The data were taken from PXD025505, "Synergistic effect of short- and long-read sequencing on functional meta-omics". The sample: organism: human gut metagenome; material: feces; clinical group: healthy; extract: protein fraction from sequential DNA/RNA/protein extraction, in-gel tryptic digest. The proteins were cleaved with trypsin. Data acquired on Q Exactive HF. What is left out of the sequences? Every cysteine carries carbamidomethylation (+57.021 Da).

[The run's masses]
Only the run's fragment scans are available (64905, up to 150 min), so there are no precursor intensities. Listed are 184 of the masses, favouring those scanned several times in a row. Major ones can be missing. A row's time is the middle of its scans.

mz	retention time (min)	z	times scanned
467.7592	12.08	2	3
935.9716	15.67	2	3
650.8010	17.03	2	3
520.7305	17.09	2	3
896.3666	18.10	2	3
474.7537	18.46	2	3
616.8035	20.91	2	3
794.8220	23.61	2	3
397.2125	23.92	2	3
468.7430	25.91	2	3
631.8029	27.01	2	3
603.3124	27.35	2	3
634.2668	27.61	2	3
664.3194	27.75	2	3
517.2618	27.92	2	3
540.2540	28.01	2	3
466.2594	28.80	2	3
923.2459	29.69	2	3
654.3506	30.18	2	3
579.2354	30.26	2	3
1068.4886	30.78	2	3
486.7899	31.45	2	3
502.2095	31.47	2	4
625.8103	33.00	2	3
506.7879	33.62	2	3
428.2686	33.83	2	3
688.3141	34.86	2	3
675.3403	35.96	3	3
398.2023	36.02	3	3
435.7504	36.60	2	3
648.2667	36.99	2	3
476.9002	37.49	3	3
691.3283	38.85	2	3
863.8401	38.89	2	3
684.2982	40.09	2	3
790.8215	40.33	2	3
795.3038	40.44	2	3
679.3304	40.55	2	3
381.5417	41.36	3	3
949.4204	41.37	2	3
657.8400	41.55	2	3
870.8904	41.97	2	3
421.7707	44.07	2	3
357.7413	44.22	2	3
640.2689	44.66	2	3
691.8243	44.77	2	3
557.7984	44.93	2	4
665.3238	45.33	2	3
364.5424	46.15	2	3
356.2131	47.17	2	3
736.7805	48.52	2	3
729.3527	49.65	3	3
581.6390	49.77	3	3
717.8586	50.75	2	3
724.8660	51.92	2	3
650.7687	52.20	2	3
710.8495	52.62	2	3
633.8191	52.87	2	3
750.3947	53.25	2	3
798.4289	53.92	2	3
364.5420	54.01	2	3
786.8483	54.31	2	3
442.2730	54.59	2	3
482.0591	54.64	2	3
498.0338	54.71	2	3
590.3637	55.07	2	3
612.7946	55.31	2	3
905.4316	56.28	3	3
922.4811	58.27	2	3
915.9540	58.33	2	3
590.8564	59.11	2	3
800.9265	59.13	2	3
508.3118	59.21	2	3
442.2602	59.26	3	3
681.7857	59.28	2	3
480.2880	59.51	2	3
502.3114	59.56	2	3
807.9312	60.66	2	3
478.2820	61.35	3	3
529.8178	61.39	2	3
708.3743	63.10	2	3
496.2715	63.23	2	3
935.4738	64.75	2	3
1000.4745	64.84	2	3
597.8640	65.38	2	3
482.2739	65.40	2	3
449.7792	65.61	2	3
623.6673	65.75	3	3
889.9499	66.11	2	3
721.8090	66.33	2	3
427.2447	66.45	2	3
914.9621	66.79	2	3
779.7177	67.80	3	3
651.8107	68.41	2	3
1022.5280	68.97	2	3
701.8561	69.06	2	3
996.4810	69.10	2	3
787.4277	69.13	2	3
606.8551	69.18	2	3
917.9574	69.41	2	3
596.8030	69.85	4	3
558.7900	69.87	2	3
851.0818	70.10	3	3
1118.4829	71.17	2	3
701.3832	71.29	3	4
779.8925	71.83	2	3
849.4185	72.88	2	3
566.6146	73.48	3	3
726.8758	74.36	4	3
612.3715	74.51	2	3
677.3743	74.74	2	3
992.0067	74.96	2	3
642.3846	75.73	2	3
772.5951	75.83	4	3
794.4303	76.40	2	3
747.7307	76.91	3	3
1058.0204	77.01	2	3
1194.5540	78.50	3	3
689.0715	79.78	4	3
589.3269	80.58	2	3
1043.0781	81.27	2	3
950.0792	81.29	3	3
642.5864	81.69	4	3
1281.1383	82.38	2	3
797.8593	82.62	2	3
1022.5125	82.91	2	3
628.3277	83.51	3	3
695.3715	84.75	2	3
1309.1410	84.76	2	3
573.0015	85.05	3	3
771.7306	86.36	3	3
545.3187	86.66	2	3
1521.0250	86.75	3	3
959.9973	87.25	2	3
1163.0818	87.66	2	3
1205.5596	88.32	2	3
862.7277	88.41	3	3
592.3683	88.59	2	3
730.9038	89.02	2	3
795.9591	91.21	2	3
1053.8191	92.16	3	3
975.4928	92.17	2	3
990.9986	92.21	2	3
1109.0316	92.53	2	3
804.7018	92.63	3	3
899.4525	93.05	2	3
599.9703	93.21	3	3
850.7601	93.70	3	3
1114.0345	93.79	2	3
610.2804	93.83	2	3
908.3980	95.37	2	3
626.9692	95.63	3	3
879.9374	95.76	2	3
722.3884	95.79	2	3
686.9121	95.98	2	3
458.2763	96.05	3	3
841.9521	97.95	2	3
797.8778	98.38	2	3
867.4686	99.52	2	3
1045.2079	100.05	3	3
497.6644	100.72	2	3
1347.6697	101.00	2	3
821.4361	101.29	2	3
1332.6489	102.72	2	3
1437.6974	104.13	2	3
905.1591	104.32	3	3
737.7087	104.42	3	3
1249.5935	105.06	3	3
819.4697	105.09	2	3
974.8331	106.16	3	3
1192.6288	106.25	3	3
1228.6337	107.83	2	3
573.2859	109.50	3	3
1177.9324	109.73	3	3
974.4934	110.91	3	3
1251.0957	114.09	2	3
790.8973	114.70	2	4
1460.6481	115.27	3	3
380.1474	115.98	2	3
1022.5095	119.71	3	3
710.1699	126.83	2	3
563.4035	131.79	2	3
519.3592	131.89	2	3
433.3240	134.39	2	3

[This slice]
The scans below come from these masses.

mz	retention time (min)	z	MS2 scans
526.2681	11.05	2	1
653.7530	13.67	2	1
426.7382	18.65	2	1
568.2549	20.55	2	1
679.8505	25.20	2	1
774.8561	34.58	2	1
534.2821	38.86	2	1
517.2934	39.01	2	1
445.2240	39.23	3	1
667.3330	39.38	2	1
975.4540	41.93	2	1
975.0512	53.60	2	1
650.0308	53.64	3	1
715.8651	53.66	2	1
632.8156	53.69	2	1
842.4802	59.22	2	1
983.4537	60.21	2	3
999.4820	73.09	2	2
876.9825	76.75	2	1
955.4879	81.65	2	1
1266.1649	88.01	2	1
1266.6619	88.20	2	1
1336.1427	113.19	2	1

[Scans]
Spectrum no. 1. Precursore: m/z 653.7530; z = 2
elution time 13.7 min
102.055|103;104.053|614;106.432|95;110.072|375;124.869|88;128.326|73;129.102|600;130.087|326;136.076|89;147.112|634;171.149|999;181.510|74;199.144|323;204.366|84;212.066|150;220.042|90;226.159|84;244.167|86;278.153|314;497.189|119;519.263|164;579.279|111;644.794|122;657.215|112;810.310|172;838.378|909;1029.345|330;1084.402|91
Best candidate: GGMNHCQDEMK
Estimated confidence: 0.85
Runners-up: other, probability 0.15
Assigned peaks:
ion	m/z
imm(E)	102.055
imm(M)	104.053
imm(H)	110.072
y1-H2O	129.102
y1-NH3	130.087
y1	147.112
y2	278.153
b5	497.189
b6	657.215
y6	810.310
b9	1029.345

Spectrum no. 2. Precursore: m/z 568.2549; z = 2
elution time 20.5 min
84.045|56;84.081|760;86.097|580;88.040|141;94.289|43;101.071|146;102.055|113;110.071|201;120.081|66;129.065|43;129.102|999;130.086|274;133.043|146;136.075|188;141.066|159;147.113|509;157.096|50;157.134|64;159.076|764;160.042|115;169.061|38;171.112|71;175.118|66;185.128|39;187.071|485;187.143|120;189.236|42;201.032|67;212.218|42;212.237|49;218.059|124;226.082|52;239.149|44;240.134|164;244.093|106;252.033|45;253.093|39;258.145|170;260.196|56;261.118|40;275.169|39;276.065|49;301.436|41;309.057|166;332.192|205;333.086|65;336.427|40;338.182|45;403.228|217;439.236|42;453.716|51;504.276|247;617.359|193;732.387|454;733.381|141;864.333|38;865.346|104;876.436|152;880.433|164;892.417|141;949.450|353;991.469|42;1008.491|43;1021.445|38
Best candidate: DAGCDLTAGQK
Estimated confidence: 0.99
Assigned peaks:
ion	m/z
imm(Q-NH3)	84.045
imm(K-NH3)	84.081
imm(L/I)	86.097
a1	88.040
imm(Q)	101.071
int. AG	129.065
y1-H2O	129.102
y1-NH3	130.086
imm(C(cam))	133.043
y1	147.113
a2	159.076
b2-H2O	169.061
b2	187.071
int. GC	218.059
b3-H2O	226.082
b3	244.093
y2-NH3	258.145
y2	275.169
int. CD	276.065
y3	332.192
int. GCD	333.086
y4	403.228
y5	504.276
y6	617.359
y7	732.387
y8	892.417
y9	949.450

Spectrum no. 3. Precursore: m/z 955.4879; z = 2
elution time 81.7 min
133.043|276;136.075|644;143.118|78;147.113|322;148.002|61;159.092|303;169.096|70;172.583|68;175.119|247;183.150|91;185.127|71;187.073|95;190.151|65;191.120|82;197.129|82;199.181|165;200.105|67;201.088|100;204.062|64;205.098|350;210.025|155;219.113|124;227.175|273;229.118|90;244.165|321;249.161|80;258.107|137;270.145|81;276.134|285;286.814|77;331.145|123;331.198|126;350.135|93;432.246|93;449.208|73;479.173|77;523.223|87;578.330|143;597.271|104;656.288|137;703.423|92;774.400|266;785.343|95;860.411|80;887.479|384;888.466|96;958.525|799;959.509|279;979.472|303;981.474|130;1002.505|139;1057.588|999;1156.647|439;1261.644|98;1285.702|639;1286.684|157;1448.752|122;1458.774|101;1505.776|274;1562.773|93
Best candidate: FGAEGYEVVAINDLTSPK
Estimated confidence: 0.99
Assigned peaks:
ion	m/z
imm(Y)	136.075
y1	147.113
int. AI	185.127
int. EG	187.073
int. AE	201.088
b2	205.098
int. EV	229.118
y2	244.165
int. GAE	258.107
b3	276.134
y3	331.198
int. EGY	350.135
y4	432.246
int. EGYE	479.173
y7	774.400
y8	887.479
y9	958.525
y10	1057.588
y11	1156.647
y12	1285.702
y13	1448.752
y14	1505.776

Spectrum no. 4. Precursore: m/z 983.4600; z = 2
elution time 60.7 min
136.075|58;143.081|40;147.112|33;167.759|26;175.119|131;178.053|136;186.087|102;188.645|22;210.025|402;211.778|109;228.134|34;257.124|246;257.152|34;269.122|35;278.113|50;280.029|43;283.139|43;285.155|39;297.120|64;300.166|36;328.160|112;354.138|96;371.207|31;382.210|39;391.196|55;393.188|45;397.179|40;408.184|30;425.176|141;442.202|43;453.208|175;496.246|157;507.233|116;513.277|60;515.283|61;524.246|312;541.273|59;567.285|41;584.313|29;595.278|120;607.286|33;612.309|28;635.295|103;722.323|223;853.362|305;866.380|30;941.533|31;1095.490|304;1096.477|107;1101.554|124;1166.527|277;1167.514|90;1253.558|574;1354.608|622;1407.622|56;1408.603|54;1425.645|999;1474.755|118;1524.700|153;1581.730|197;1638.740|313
Best candidate: AANAGGVATSGLEM(ox)SQNSER
Estimated confidence: 0.90
Assigned peaks:
ion	m/z
b2	143.081
y1	175.119
int. AN	186.087
int. GVA	228.134
b3	257.124
int. AGGV	285.155
a4	300.166
b4	328.160
y3	391.196
b6-NH3	425.176
b6	442.202
a7	513.277
b7-NH3	524.246
b7	541.273
a8	584.313
b8-NH3	595.278
b8	612.309
y10	1166.527
y11	1253.558
y12	1354.608
y13-H2O	1407.622
y13-NH3	1408.603
y13	1425.645
y14	1524.700
y15	1581.730
y16	1638.740

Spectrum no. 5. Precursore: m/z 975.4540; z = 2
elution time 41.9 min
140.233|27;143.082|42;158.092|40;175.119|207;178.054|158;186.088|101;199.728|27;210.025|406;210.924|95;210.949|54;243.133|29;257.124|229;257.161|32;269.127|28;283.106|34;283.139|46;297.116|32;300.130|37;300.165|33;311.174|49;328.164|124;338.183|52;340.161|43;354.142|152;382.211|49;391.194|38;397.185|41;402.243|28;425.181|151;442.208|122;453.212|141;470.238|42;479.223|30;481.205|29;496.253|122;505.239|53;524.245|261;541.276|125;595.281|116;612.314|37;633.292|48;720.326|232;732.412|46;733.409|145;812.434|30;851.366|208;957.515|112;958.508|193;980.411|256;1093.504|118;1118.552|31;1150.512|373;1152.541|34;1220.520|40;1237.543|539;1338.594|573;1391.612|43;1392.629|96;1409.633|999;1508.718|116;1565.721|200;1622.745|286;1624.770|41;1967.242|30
Against scan 4, this peptide measures about 16.01 Da lighter. The peaks in common include scan 4's b2, b3, b4, b6, b7, b8, y1 and y3. Shifted by that mass: that scan's y10 to 1150.512, y11 to 1237.543, y12 to 1338.594, y13 to 1409.633, y14 to 1508.718.
Best candidate: AANAGGVATSGLEMSQNSER
Estimated confidence: 0.99
Assigned peaks:
ion	m/z
b2	143.082
y1-NH3	158.092
y1	175.119
int. AN	186.088
int. LE	243.133
b3	257.124
int. NAGG	300.130
a4	300.165
b4	328.164
y3	391.194
b6-NH3	425.181
b6	442.208
y4	505.239
b7-NH3	524.245
b7	541.276
b8-NH3	595.281
b8	612.314
y5	633.292
y6	720.326
y7	851.366
y8	980.411
y9	1093.504
y10	1150.512
y11-NH3	1220.520
y11	1237.543
y12	1338.594
y13-H2O	1391.612
y13-NH3	1392.629
y13	1409.633
y14	1508.718
y15	1565.721
y16	1622.745

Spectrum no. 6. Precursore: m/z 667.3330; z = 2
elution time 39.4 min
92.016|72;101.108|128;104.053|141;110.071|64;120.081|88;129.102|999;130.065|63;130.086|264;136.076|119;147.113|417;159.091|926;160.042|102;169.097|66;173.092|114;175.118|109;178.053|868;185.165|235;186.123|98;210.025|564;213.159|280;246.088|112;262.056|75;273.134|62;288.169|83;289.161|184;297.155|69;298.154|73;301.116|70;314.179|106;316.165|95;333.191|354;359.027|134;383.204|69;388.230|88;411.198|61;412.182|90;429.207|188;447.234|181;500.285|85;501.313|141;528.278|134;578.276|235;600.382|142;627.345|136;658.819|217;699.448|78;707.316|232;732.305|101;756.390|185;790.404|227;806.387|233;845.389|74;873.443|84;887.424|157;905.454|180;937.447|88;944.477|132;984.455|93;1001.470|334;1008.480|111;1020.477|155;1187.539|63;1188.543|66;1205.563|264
Best candidate: KGQDVVEMNWK
Estimated confidence: 0.99
Assigned peaks:
ion	m/z
a1	101.108
imm(M)	104.053
y1-H2O	129.102
y1-NH3	130.086
y1	147.113
imm(W)	159.091
b2-NH3	169.097
b2	186.123
int. MN	246.088
b3-NH3	297.155
int. GQD	301.116
b3	314.179
y2-NH3	316.165
y2	333.191
b4-H2O	411.198
b4-NH3	412.182
b4	429.207
y3	447.234
a5	500.285
b5	528.278
y4	578.276
b6	627.345
precursor-NH3++	658.819
y5	707.316
b7	756.390
y6	806.387
b8	887.424
y7	905.454
b9-NH3	984.455
b9	1001.470
y8	1020.477
b10	1187.539
y10-NH3	1188.543
y10	1205.563

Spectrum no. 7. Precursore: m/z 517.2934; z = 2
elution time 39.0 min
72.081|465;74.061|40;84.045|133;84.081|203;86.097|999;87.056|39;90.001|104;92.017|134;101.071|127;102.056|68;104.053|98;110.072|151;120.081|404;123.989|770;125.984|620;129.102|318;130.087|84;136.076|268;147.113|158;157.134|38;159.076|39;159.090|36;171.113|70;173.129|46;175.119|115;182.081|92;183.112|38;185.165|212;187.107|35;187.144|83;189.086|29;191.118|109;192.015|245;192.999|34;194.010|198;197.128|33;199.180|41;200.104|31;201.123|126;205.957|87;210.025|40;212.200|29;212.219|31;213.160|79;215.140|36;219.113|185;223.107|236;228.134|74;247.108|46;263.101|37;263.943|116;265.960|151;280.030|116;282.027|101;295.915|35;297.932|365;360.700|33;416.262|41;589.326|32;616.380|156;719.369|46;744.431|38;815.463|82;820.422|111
Best candidate: FAAQSIAVAR
Estimated confidence: 0.55
Runners-up: other, probability 0.45
Assigned peaks:
ion	m/z
imm(V)	72.081
imm(Q-NH3)	84.045
imm(L/I)	86.097
imm(Q)	101.071
imm(F)	120.081
y1	175.119
a2	191.118
b2	219.113
y4	416.262
y6	616.380
y7	744.431
y8	815.463

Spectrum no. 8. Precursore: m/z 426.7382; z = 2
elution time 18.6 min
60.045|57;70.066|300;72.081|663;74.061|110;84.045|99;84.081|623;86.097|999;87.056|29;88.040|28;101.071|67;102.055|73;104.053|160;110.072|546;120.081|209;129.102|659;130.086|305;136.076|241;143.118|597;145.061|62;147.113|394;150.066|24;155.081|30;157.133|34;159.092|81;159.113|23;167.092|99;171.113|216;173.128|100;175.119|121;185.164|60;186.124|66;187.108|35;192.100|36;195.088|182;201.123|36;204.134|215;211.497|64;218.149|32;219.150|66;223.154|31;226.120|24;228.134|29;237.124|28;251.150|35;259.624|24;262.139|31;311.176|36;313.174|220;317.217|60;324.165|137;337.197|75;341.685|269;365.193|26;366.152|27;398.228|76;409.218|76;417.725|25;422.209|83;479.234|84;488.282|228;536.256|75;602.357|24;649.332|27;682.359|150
Best candidate: GLGHGNLGK
Estimated confidence: 0.99
Assigned peaks:
ion	m/z
imm(K-NH3)	84.081
imm(L/I)	86.097
imm(N)	87.056
imm(H)	110.072
y1-H2O	129.102
y1-NH3	130.086
a2	143.118
y1	147.113
int. GH-CO	167.092
b2	171.113
y2-H2O	186.124
y2-NH3	187.108
int. GH	195.088
y2	204.134
b3	228.134
b6-H2O++	259.624
y6++	313.174
y3	317.217
a4	337.197
y7++	341.685
b4	365.193
int. GHGN	366.152
y8++	398.228
y5	488.282
b6	536.256
y7	682.359

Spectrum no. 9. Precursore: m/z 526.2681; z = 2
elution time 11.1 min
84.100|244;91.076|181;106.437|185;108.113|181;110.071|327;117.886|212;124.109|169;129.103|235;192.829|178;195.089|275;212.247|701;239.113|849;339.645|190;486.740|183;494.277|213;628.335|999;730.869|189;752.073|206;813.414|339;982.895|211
Best candidate: THGQPASPTR
Estimated confidence: 0.60
Runners-up: other, probability 0.40
Assigned peaks:
ion	m/z
imm(H)	110.071
int. HG	195.089
b2	239.113
y6	628.335
y8	813.414

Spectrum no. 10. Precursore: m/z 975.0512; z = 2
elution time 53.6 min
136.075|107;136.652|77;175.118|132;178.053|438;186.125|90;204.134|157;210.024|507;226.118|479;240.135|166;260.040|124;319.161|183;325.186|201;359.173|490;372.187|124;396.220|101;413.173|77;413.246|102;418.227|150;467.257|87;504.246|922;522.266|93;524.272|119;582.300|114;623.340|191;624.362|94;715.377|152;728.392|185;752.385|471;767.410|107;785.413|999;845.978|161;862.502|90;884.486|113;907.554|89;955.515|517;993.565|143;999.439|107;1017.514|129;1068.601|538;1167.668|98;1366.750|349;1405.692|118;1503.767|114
Best candidate: EKPQVAQVIAVGPGGVVDGK isolated at M+1
Estimated confidence: 0.99
Assigned peaks:
ion	m/z
y2-H2O	186.125
y2	204.134
b2-H2O	240.135
y3	319.161
int. PQV	325.186
int. PQVA	396.220
y4	418.227
y8	728.392
y9-H2O	767.410
y9	785.413
y18++	845.978
y10	884.486
y11	955.515
b9	993.565
y12	1068.601
y13	1167.668
y15	1366.750

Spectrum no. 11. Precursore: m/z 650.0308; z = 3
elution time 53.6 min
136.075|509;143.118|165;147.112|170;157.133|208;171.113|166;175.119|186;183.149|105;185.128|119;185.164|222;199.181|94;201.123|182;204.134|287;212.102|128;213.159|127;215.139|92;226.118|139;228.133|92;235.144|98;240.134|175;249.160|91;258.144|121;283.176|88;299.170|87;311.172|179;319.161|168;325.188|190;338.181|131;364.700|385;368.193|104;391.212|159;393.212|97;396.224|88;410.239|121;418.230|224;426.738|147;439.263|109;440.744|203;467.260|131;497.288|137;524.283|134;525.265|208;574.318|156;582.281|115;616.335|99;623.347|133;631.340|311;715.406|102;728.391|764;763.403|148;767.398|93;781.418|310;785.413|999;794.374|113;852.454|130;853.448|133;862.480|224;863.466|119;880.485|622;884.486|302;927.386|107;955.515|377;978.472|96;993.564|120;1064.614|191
Best candidate: EKPQVAQVIAVGPGGVVDGK
Estimated confidence: 0.99
Assigned peaks:
ion	m/z
int. VA-CO	143.118
y1	147.112
int. IA-CO	157.133
int. VA	171.113
int. IA	185.128
int. VI-CO	185.164
y2	204.134
int. GPG	212.102
int. VI	213.159
int. PQ	226.118
int. QV	228.133
b2-H2O	240.134
b2	258.144
int. QVA	299.170
int. VGPG	311.172
y3	319.161
int. PQV	325.188
y8++	364.700
b7++	391.212
y9++	393.212
int. PQVA	396.224
int. PGGVV	410.239
y4	418.230
b8++	440.744
b9++	497.288
int. PQVAQ	524.283
int. PGGVVD	525.265
y6	574.318
int. PQVAQV	623.347
y7	631.340
y8	728.391
b7-H2O	763.403
y9-H2O	767.398
b7	781.418
y9	785.413
b8-H2O	862.480
b8-NH3	863.466
b8	880.485
y10	884.486
y11	955.515
b9	993.564
b10	1064.614

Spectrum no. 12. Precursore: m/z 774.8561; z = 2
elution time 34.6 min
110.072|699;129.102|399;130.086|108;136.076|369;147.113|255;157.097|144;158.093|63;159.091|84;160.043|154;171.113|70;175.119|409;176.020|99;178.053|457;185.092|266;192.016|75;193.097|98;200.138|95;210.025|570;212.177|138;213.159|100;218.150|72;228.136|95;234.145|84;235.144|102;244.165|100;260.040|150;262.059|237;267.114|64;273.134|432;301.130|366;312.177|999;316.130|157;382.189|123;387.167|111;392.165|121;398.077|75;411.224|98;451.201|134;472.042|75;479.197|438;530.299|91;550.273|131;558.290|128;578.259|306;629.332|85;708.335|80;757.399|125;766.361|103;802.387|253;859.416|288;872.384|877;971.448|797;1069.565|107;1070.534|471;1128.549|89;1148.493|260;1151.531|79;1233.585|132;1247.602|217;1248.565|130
Best candidate: APM(ox)YVVGETTGDHR
Estimated confidence: 0.90
Assigned peaks:
ion	m/z
imm(H)	110.072
int. VG-CO	129.102
imm(Y)	136.076
int. VG	157.097
y1-NH3	158.093
y1	175.119
y2	312.177
b3	316.130
a4	451.201
b4	479.197
b5	578.259
y8	872.384
y9	971.448
y10	1070.534
y11	1233.585

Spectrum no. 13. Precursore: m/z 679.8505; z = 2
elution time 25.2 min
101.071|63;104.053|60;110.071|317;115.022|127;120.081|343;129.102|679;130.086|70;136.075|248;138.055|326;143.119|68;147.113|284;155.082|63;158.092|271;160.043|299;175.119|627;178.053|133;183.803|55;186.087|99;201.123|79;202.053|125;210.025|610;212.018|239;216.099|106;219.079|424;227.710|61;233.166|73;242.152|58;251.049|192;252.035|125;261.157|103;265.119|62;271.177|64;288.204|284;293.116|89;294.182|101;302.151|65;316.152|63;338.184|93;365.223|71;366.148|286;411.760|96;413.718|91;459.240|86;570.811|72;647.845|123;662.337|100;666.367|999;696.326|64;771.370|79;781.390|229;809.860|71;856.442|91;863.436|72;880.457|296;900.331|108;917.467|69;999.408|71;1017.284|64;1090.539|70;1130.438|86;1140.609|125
Best candidate: AM(ox)FIVDPHKER
Estimated confidence: 0.99
Assigned peaks:
ion	m/z
imm(M)	104.053
imm(H)	110.071
imm(F)	120.081
b2-CH4SO	155.082
y1-NH3	158.092
y1	175.119
b2	219.079
b3-CH4SO	302.151
b3	366.148
y9++	570.811
precursor-CH4SO++	647.845
y5	666.367
y6	781.390
y7-NH3	863.436
y7	880.457
y9	1140.609

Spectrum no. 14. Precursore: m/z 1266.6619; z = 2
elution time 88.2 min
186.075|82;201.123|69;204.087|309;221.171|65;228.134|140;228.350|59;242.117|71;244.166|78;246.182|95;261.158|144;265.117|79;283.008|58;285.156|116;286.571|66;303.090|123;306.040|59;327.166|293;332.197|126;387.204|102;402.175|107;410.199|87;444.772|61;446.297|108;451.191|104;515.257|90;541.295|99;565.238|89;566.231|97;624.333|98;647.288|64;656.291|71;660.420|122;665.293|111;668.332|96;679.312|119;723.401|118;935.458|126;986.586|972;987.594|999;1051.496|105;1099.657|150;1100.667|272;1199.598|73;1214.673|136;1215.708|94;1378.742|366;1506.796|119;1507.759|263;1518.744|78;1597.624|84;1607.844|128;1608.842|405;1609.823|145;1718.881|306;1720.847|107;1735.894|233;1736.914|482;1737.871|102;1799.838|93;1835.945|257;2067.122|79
Best candidate: INGFTYVQTEYDIPTQTLTVVK isolated at M+2
Estimated confidence: 0.85
Runners-up: other, probability 0.15
Assigned peaks:
ion	m/z
b2	228.134
y2	246.182
b3	285.156
int. PTQ	327.166
y4	446.297
b5-H2O	515.257
int. PTQTL	541.295
y6	660.420
b6-NH3	679.312
y9	986.586
y9 iso1	987.594
y10	1099.657
y10 iso1	1100.667
y13	1506.796
y14	1607.844
y14 iso1	1608.842
y15-NH3	1718.881
y15	1735.894

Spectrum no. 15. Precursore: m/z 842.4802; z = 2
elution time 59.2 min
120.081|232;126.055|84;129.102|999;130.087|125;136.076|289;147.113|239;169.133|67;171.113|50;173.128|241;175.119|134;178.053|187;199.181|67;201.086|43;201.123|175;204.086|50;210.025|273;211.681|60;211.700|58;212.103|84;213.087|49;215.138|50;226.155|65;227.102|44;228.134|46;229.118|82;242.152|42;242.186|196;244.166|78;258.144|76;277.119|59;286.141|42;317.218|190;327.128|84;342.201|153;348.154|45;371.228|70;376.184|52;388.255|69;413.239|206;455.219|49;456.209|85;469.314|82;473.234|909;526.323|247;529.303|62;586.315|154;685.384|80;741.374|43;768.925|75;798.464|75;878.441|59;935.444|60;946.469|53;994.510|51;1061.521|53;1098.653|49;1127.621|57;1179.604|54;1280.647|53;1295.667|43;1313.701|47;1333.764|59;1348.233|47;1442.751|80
Best candidate: LKESVDTLIVIPNDK
Estimated confidence: 0.99
Assigned peaks:
ion	m/z
y1-H2O	129.102
y1-NH3	130.087
y1	147.113
b2	242.186
int. PND	327.128
b3	371.228
y3	376.184
y4-H2O	455.219
y4-NH3	456.209
y4	473.234
y5	586.315
y6	685.384
y7	798.464
b10	1098.653
y10	1127.621
y13	1442.751

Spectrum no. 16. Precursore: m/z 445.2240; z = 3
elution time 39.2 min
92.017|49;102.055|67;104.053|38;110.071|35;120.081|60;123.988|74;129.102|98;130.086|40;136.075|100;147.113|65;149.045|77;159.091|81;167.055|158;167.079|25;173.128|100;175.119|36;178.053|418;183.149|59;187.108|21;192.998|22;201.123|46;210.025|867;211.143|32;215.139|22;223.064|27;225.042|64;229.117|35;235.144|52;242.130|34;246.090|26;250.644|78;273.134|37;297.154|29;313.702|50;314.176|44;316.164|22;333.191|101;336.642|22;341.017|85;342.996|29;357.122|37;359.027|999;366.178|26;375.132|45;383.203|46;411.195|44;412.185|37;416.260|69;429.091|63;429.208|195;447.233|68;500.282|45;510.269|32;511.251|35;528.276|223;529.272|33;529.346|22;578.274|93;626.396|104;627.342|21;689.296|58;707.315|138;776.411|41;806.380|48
Same neutral mass as scan 6, in a different charge state and at about the same time. The peaks in common include scan 6's b5, b6, y1, y2, y3, y4, y5 and y6.
Best candidate: KGQDVVEMNWK
Estimated confidence: 0.99
Assigned peaks:
ion	m/z
imm(E)	102.055
imm(M)	104.053
y1-H2O	129.102
y1-NH3	130.086
y1	147.113
imm(W)	159.091
b3-NH3	297.154
y2-NH3	316.164
y2	333.191
int. EMN-H2O	357.122
int. EMN	375.132
b4-H2O	411.195
b4-NH3	412.185
b4	429.208
y3	447.233
a5	500.282
b5-H2O	510.269
b5-NH3	511.251
b5	528.276
y4	578.274
b6	627.342
y5	707.315
y6	806.380

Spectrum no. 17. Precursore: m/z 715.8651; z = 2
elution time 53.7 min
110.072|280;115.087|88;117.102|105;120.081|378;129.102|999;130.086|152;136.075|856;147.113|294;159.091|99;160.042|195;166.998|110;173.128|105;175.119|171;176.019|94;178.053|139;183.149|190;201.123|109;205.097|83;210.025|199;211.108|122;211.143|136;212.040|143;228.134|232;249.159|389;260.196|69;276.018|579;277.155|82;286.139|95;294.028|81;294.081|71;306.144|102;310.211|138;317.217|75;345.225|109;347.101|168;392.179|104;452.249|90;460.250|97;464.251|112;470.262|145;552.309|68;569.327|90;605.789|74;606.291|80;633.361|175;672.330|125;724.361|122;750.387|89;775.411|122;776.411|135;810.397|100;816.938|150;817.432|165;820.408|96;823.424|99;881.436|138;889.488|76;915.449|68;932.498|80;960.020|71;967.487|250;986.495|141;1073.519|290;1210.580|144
Best candidate: YIDYKDPEFLK
Estimated confidence: 0.65
Runners-up: other, probability 0.35
Assigned peaks:
ion	m/z
imm(F)	120.081
y1-H2O	129.102
y1-NH3	130.086
imm(Y)	136.075
y1	147.113
a2	249.159
y2	260.196
b2	277.155
b3	392.179
y5	633.361

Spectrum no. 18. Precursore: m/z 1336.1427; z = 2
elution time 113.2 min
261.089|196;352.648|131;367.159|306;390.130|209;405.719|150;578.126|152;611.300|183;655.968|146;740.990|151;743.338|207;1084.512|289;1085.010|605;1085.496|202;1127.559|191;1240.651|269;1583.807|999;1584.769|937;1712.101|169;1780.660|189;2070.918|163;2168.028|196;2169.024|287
Best candidate: MEELPGPDAFPMDISAIISNFYGR isolated at M+1
Estimated confidence: 0.90
Assigned peaks:
ion	m/z
b2	261.089
int. PGPD	367.159
b3	390.130
y6	743.338
y20++	1084.512
y20++ iso1	1085.010
y10	1127.559
y11	1240.651
y14	1583.807
y20	2168.028
y20 iso1	2169.024

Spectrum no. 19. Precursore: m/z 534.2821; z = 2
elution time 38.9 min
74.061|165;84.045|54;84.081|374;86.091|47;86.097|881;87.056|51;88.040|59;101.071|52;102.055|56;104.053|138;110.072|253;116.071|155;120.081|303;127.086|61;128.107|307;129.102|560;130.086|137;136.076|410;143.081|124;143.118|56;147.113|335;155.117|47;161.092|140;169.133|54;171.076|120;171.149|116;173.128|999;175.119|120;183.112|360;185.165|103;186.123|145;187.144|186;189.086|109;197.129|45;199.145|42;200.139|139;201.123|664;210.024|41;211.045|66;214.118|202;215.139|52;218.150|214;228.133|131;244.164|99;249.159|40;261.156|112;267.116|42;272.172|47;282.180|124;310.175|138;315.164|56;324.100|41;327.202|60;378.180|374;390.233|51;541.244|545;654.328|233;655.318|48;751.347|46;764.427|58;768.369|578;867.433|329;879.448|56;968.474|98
Best candidate: VTVNIYCAK
Estimated confidence: 0.99
Assigned peaks:
ion	m/z
imm(T)	74.061
imm(K-NH3)	84.081
imm(L/I)	86.097
imm(N)	87.056
y1-H2O	129.102
y1-NH3	130.086
imm(Y)	136.076
y1	147.113
a2	173.128
b2-H2O	183.112
int. VN-CO	186.123
y2-H2O	200.139
b2	201.123
int. VN	214.118
y2	218.150
int. NI	228.133
b3-H2O	282.180
int. TVN	315.164
int. YC	324.100
int. VNI	327.202
y3	378.180
y4	541.244
y5	654.328
y6-NH3	751.347
y6	768.369
y7	867.433

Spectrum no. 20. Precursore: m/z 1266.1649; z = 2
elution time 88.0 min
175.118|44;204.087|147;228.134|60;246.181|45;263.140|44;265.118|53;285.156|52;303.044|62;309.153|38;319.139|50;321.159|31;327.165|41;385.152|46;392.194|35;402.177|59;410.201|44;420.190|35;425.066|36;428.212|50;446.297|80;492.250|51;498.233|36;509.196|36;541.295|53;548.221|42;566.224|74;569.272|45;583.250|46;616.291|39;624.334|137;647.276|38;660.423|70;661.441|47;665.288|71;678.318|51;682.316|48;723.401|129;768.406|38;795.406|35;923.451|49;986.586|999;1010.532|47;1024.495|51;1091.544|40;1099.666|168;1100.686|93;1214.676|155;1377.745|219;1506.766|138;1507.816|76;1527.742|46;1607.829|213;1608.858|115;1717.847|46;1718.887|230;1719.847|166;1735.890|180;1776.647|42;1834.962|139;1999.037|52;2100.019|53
Best candidate: INGFTYVQTEYDIPTQTLTVVK isolated at M+1
Estimated confidence: 0.99
Assigned peaks:
ion	m/z
b2	228.134
y2	246.181
int. TY	265.118
b3	285.156
int. PTQ-H2O	309.153
int. NGF	319.139
int. PTQ	327.165
int. PTQT	428.212
y4	446.297
int. PTQTL	541.295
y6	660.423
b6-H2O	678.318
b7	795.406
b8	923.451
y9	986.586
b9	1024.495
y10	1099.666
y11	1214.676
y12	1377.745
y13	1506.766
y14	1607.829
y15-NH3	1718.887
y15	1735.890
y16	1834.962

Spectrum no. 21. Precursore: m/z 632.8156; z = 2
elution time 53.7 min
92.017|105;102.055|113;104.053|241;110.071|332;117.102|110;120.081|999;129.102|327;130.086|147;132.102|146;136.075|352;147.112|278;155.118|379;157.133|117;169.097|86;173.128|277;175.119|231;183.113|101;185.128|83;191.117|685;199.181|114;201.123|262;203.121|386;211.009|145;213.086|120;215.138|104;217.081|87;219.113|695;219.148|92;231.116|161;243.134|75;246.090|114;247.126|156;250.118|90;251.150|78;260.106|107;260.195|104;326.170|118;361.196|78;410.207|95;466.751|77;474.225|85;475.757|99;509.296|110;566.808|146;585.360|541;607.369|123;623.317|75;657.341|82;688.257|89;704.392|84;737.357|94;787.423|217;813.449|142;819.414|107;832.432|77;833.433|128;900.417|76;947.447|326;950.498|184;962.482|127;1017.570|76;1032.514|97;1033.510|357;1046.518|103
Best candidate: AFVCSDPDLLK
Estimated confidence: 0.50
Runners-up: AFVCSDPDLIK, probability 0.50
Assigned peaks (top candidate):
ion	m/z
imm(F)	120.081
y1-H2O	129.102
y1-NH3	130.086
y1	147.112
a2	191.117
b2	219.113
y2	260.195
int. PDL	326.170
y8++	474.225
y5	585.360
y7	787.423
y8	947.447
y9	1046.518

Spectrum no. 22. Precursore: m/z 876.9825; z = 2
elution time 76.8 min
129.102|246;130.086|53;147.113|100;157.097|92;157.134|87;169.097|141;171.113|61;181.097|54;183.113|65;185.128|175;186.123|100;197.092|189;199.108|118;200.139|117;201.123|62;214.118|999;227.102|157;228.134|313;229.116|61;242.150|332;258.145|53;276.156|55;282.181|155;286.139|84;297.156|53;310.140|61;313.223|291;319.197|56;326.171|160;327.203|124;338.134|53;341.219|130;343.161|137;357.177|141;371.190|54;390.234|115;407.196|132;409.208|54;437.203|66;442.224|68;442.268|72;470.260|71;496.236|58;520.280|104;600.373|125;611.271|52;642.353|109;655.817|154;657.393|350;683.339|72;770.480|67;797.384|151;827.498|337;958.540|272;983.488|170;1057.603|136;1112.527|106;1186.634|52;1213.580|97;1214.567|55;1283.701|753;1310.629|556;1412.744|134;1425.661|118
Best candidate: LAGVEPEVMGLGPIAATK
Estimated confidence: 0.99
Assigned peaks:
ion	m/z
y1-H2O	129.102
y1-NH3	130.086
y1	147.113
a2	157.134
b2	185.128
int. AGV	228.134
b3	242.150
int. PIA	282.181
int. GVE	286.139
a4	313.223
y3	319.197
int. VEP	326.171
b4	341.219
int. AGVE	357.177
y4	390.234
a5	442.268
b5	470.260
y6	600.373
y13++	642.353
y7	657.393
y8	770.480
y9	827.498
y10	958.540
b10	983.488
y11	1057.603
y13	1283.701
y14	1412.744

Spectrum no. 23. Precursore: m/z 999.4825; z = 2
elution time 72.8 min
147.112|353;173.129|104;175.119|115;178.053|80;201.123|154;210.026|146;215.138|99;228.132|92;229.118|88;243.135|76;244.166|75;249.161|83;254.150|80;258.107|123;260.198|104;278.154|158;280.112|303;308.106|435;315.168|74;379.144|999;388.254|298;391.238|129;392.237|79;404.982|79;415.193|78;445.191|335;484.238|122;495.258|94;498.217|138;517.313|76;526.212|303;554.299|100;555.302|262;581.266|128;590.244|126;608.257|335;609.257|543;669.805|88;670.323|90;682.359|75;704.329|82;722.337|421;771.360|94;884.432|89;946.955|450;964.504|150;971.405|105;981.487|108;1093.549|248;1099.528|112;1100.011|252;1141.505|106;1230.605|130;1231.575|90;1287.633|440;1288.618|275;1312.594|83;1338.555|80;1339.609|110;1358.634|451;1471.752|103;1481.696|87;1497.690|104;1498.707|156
Best candidate: CFAFLAGHESFAAAEGAIK isolated at M+1
Estimated confidence: 0.99
Assigned peaks:
ion	m/z
y1	147.112
int. AEG	258.107
y2	260.198
a2	280.112
b2	308.106
b3	379.144
y4	388.254
a4	498.217
b4	526.212
b12++	669.805
y10	964.504
y11	1093.549
y12	1230.605
y13	1287.633
y15	1471.752

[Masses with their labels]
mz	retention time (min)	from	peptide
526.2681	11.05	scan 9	THGQPASPTR (uncertain)
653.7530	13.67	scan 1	GGMNHCQDEMK
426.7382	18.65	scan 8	GLGHGNLGK
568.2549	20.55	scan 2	DAGCDLTAGQK
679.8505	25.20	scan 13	AM(ox)FIVDPHKER
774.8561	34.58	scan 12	APM(ox)YVVGETTGDHR
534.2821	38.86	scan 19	VTVNIYCAK
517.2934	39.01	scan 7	FAAQSIAVAR (uncertain)
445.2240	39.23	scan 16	KGQDVVEMNWK
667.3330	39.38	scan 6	KGQDVVEMNWK
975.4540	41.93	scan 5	AANAGGVATSGLEMSQNSER
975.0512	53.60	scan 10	EKPQVAQVIAVGPGGVVDGK isolated at M+1
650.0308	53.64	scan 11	EKPQVAQVIAVGPGGVVDGK
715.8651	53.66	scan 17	YIDYKDPEFLK (uncertain)
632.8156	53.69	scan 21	AFVCSDPDLLK (I or L uncertain)
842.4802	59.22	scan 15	LKESVDTLIVIPNDK
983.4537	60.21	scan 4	AANAGGVATSGLEM(ox)SQNSER
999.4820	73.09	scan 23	CFAFLAGHESFAAAEGAIK isolated at M+1
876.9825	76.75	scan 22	LAGVEPEVMGLGPIAATK
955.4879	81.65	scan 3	FGAEGYEVVAINDLTSPK
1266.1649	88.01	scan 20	INGFTYVQTEYDIPTQTLTVVK isolated at M+1
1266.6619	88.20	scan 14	INGFTYVQTEYDIPTQTLTVVK isolated at M+2
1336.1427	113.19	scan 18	MEELPGPDAFPMDISAIISNFYGR isolated at M+1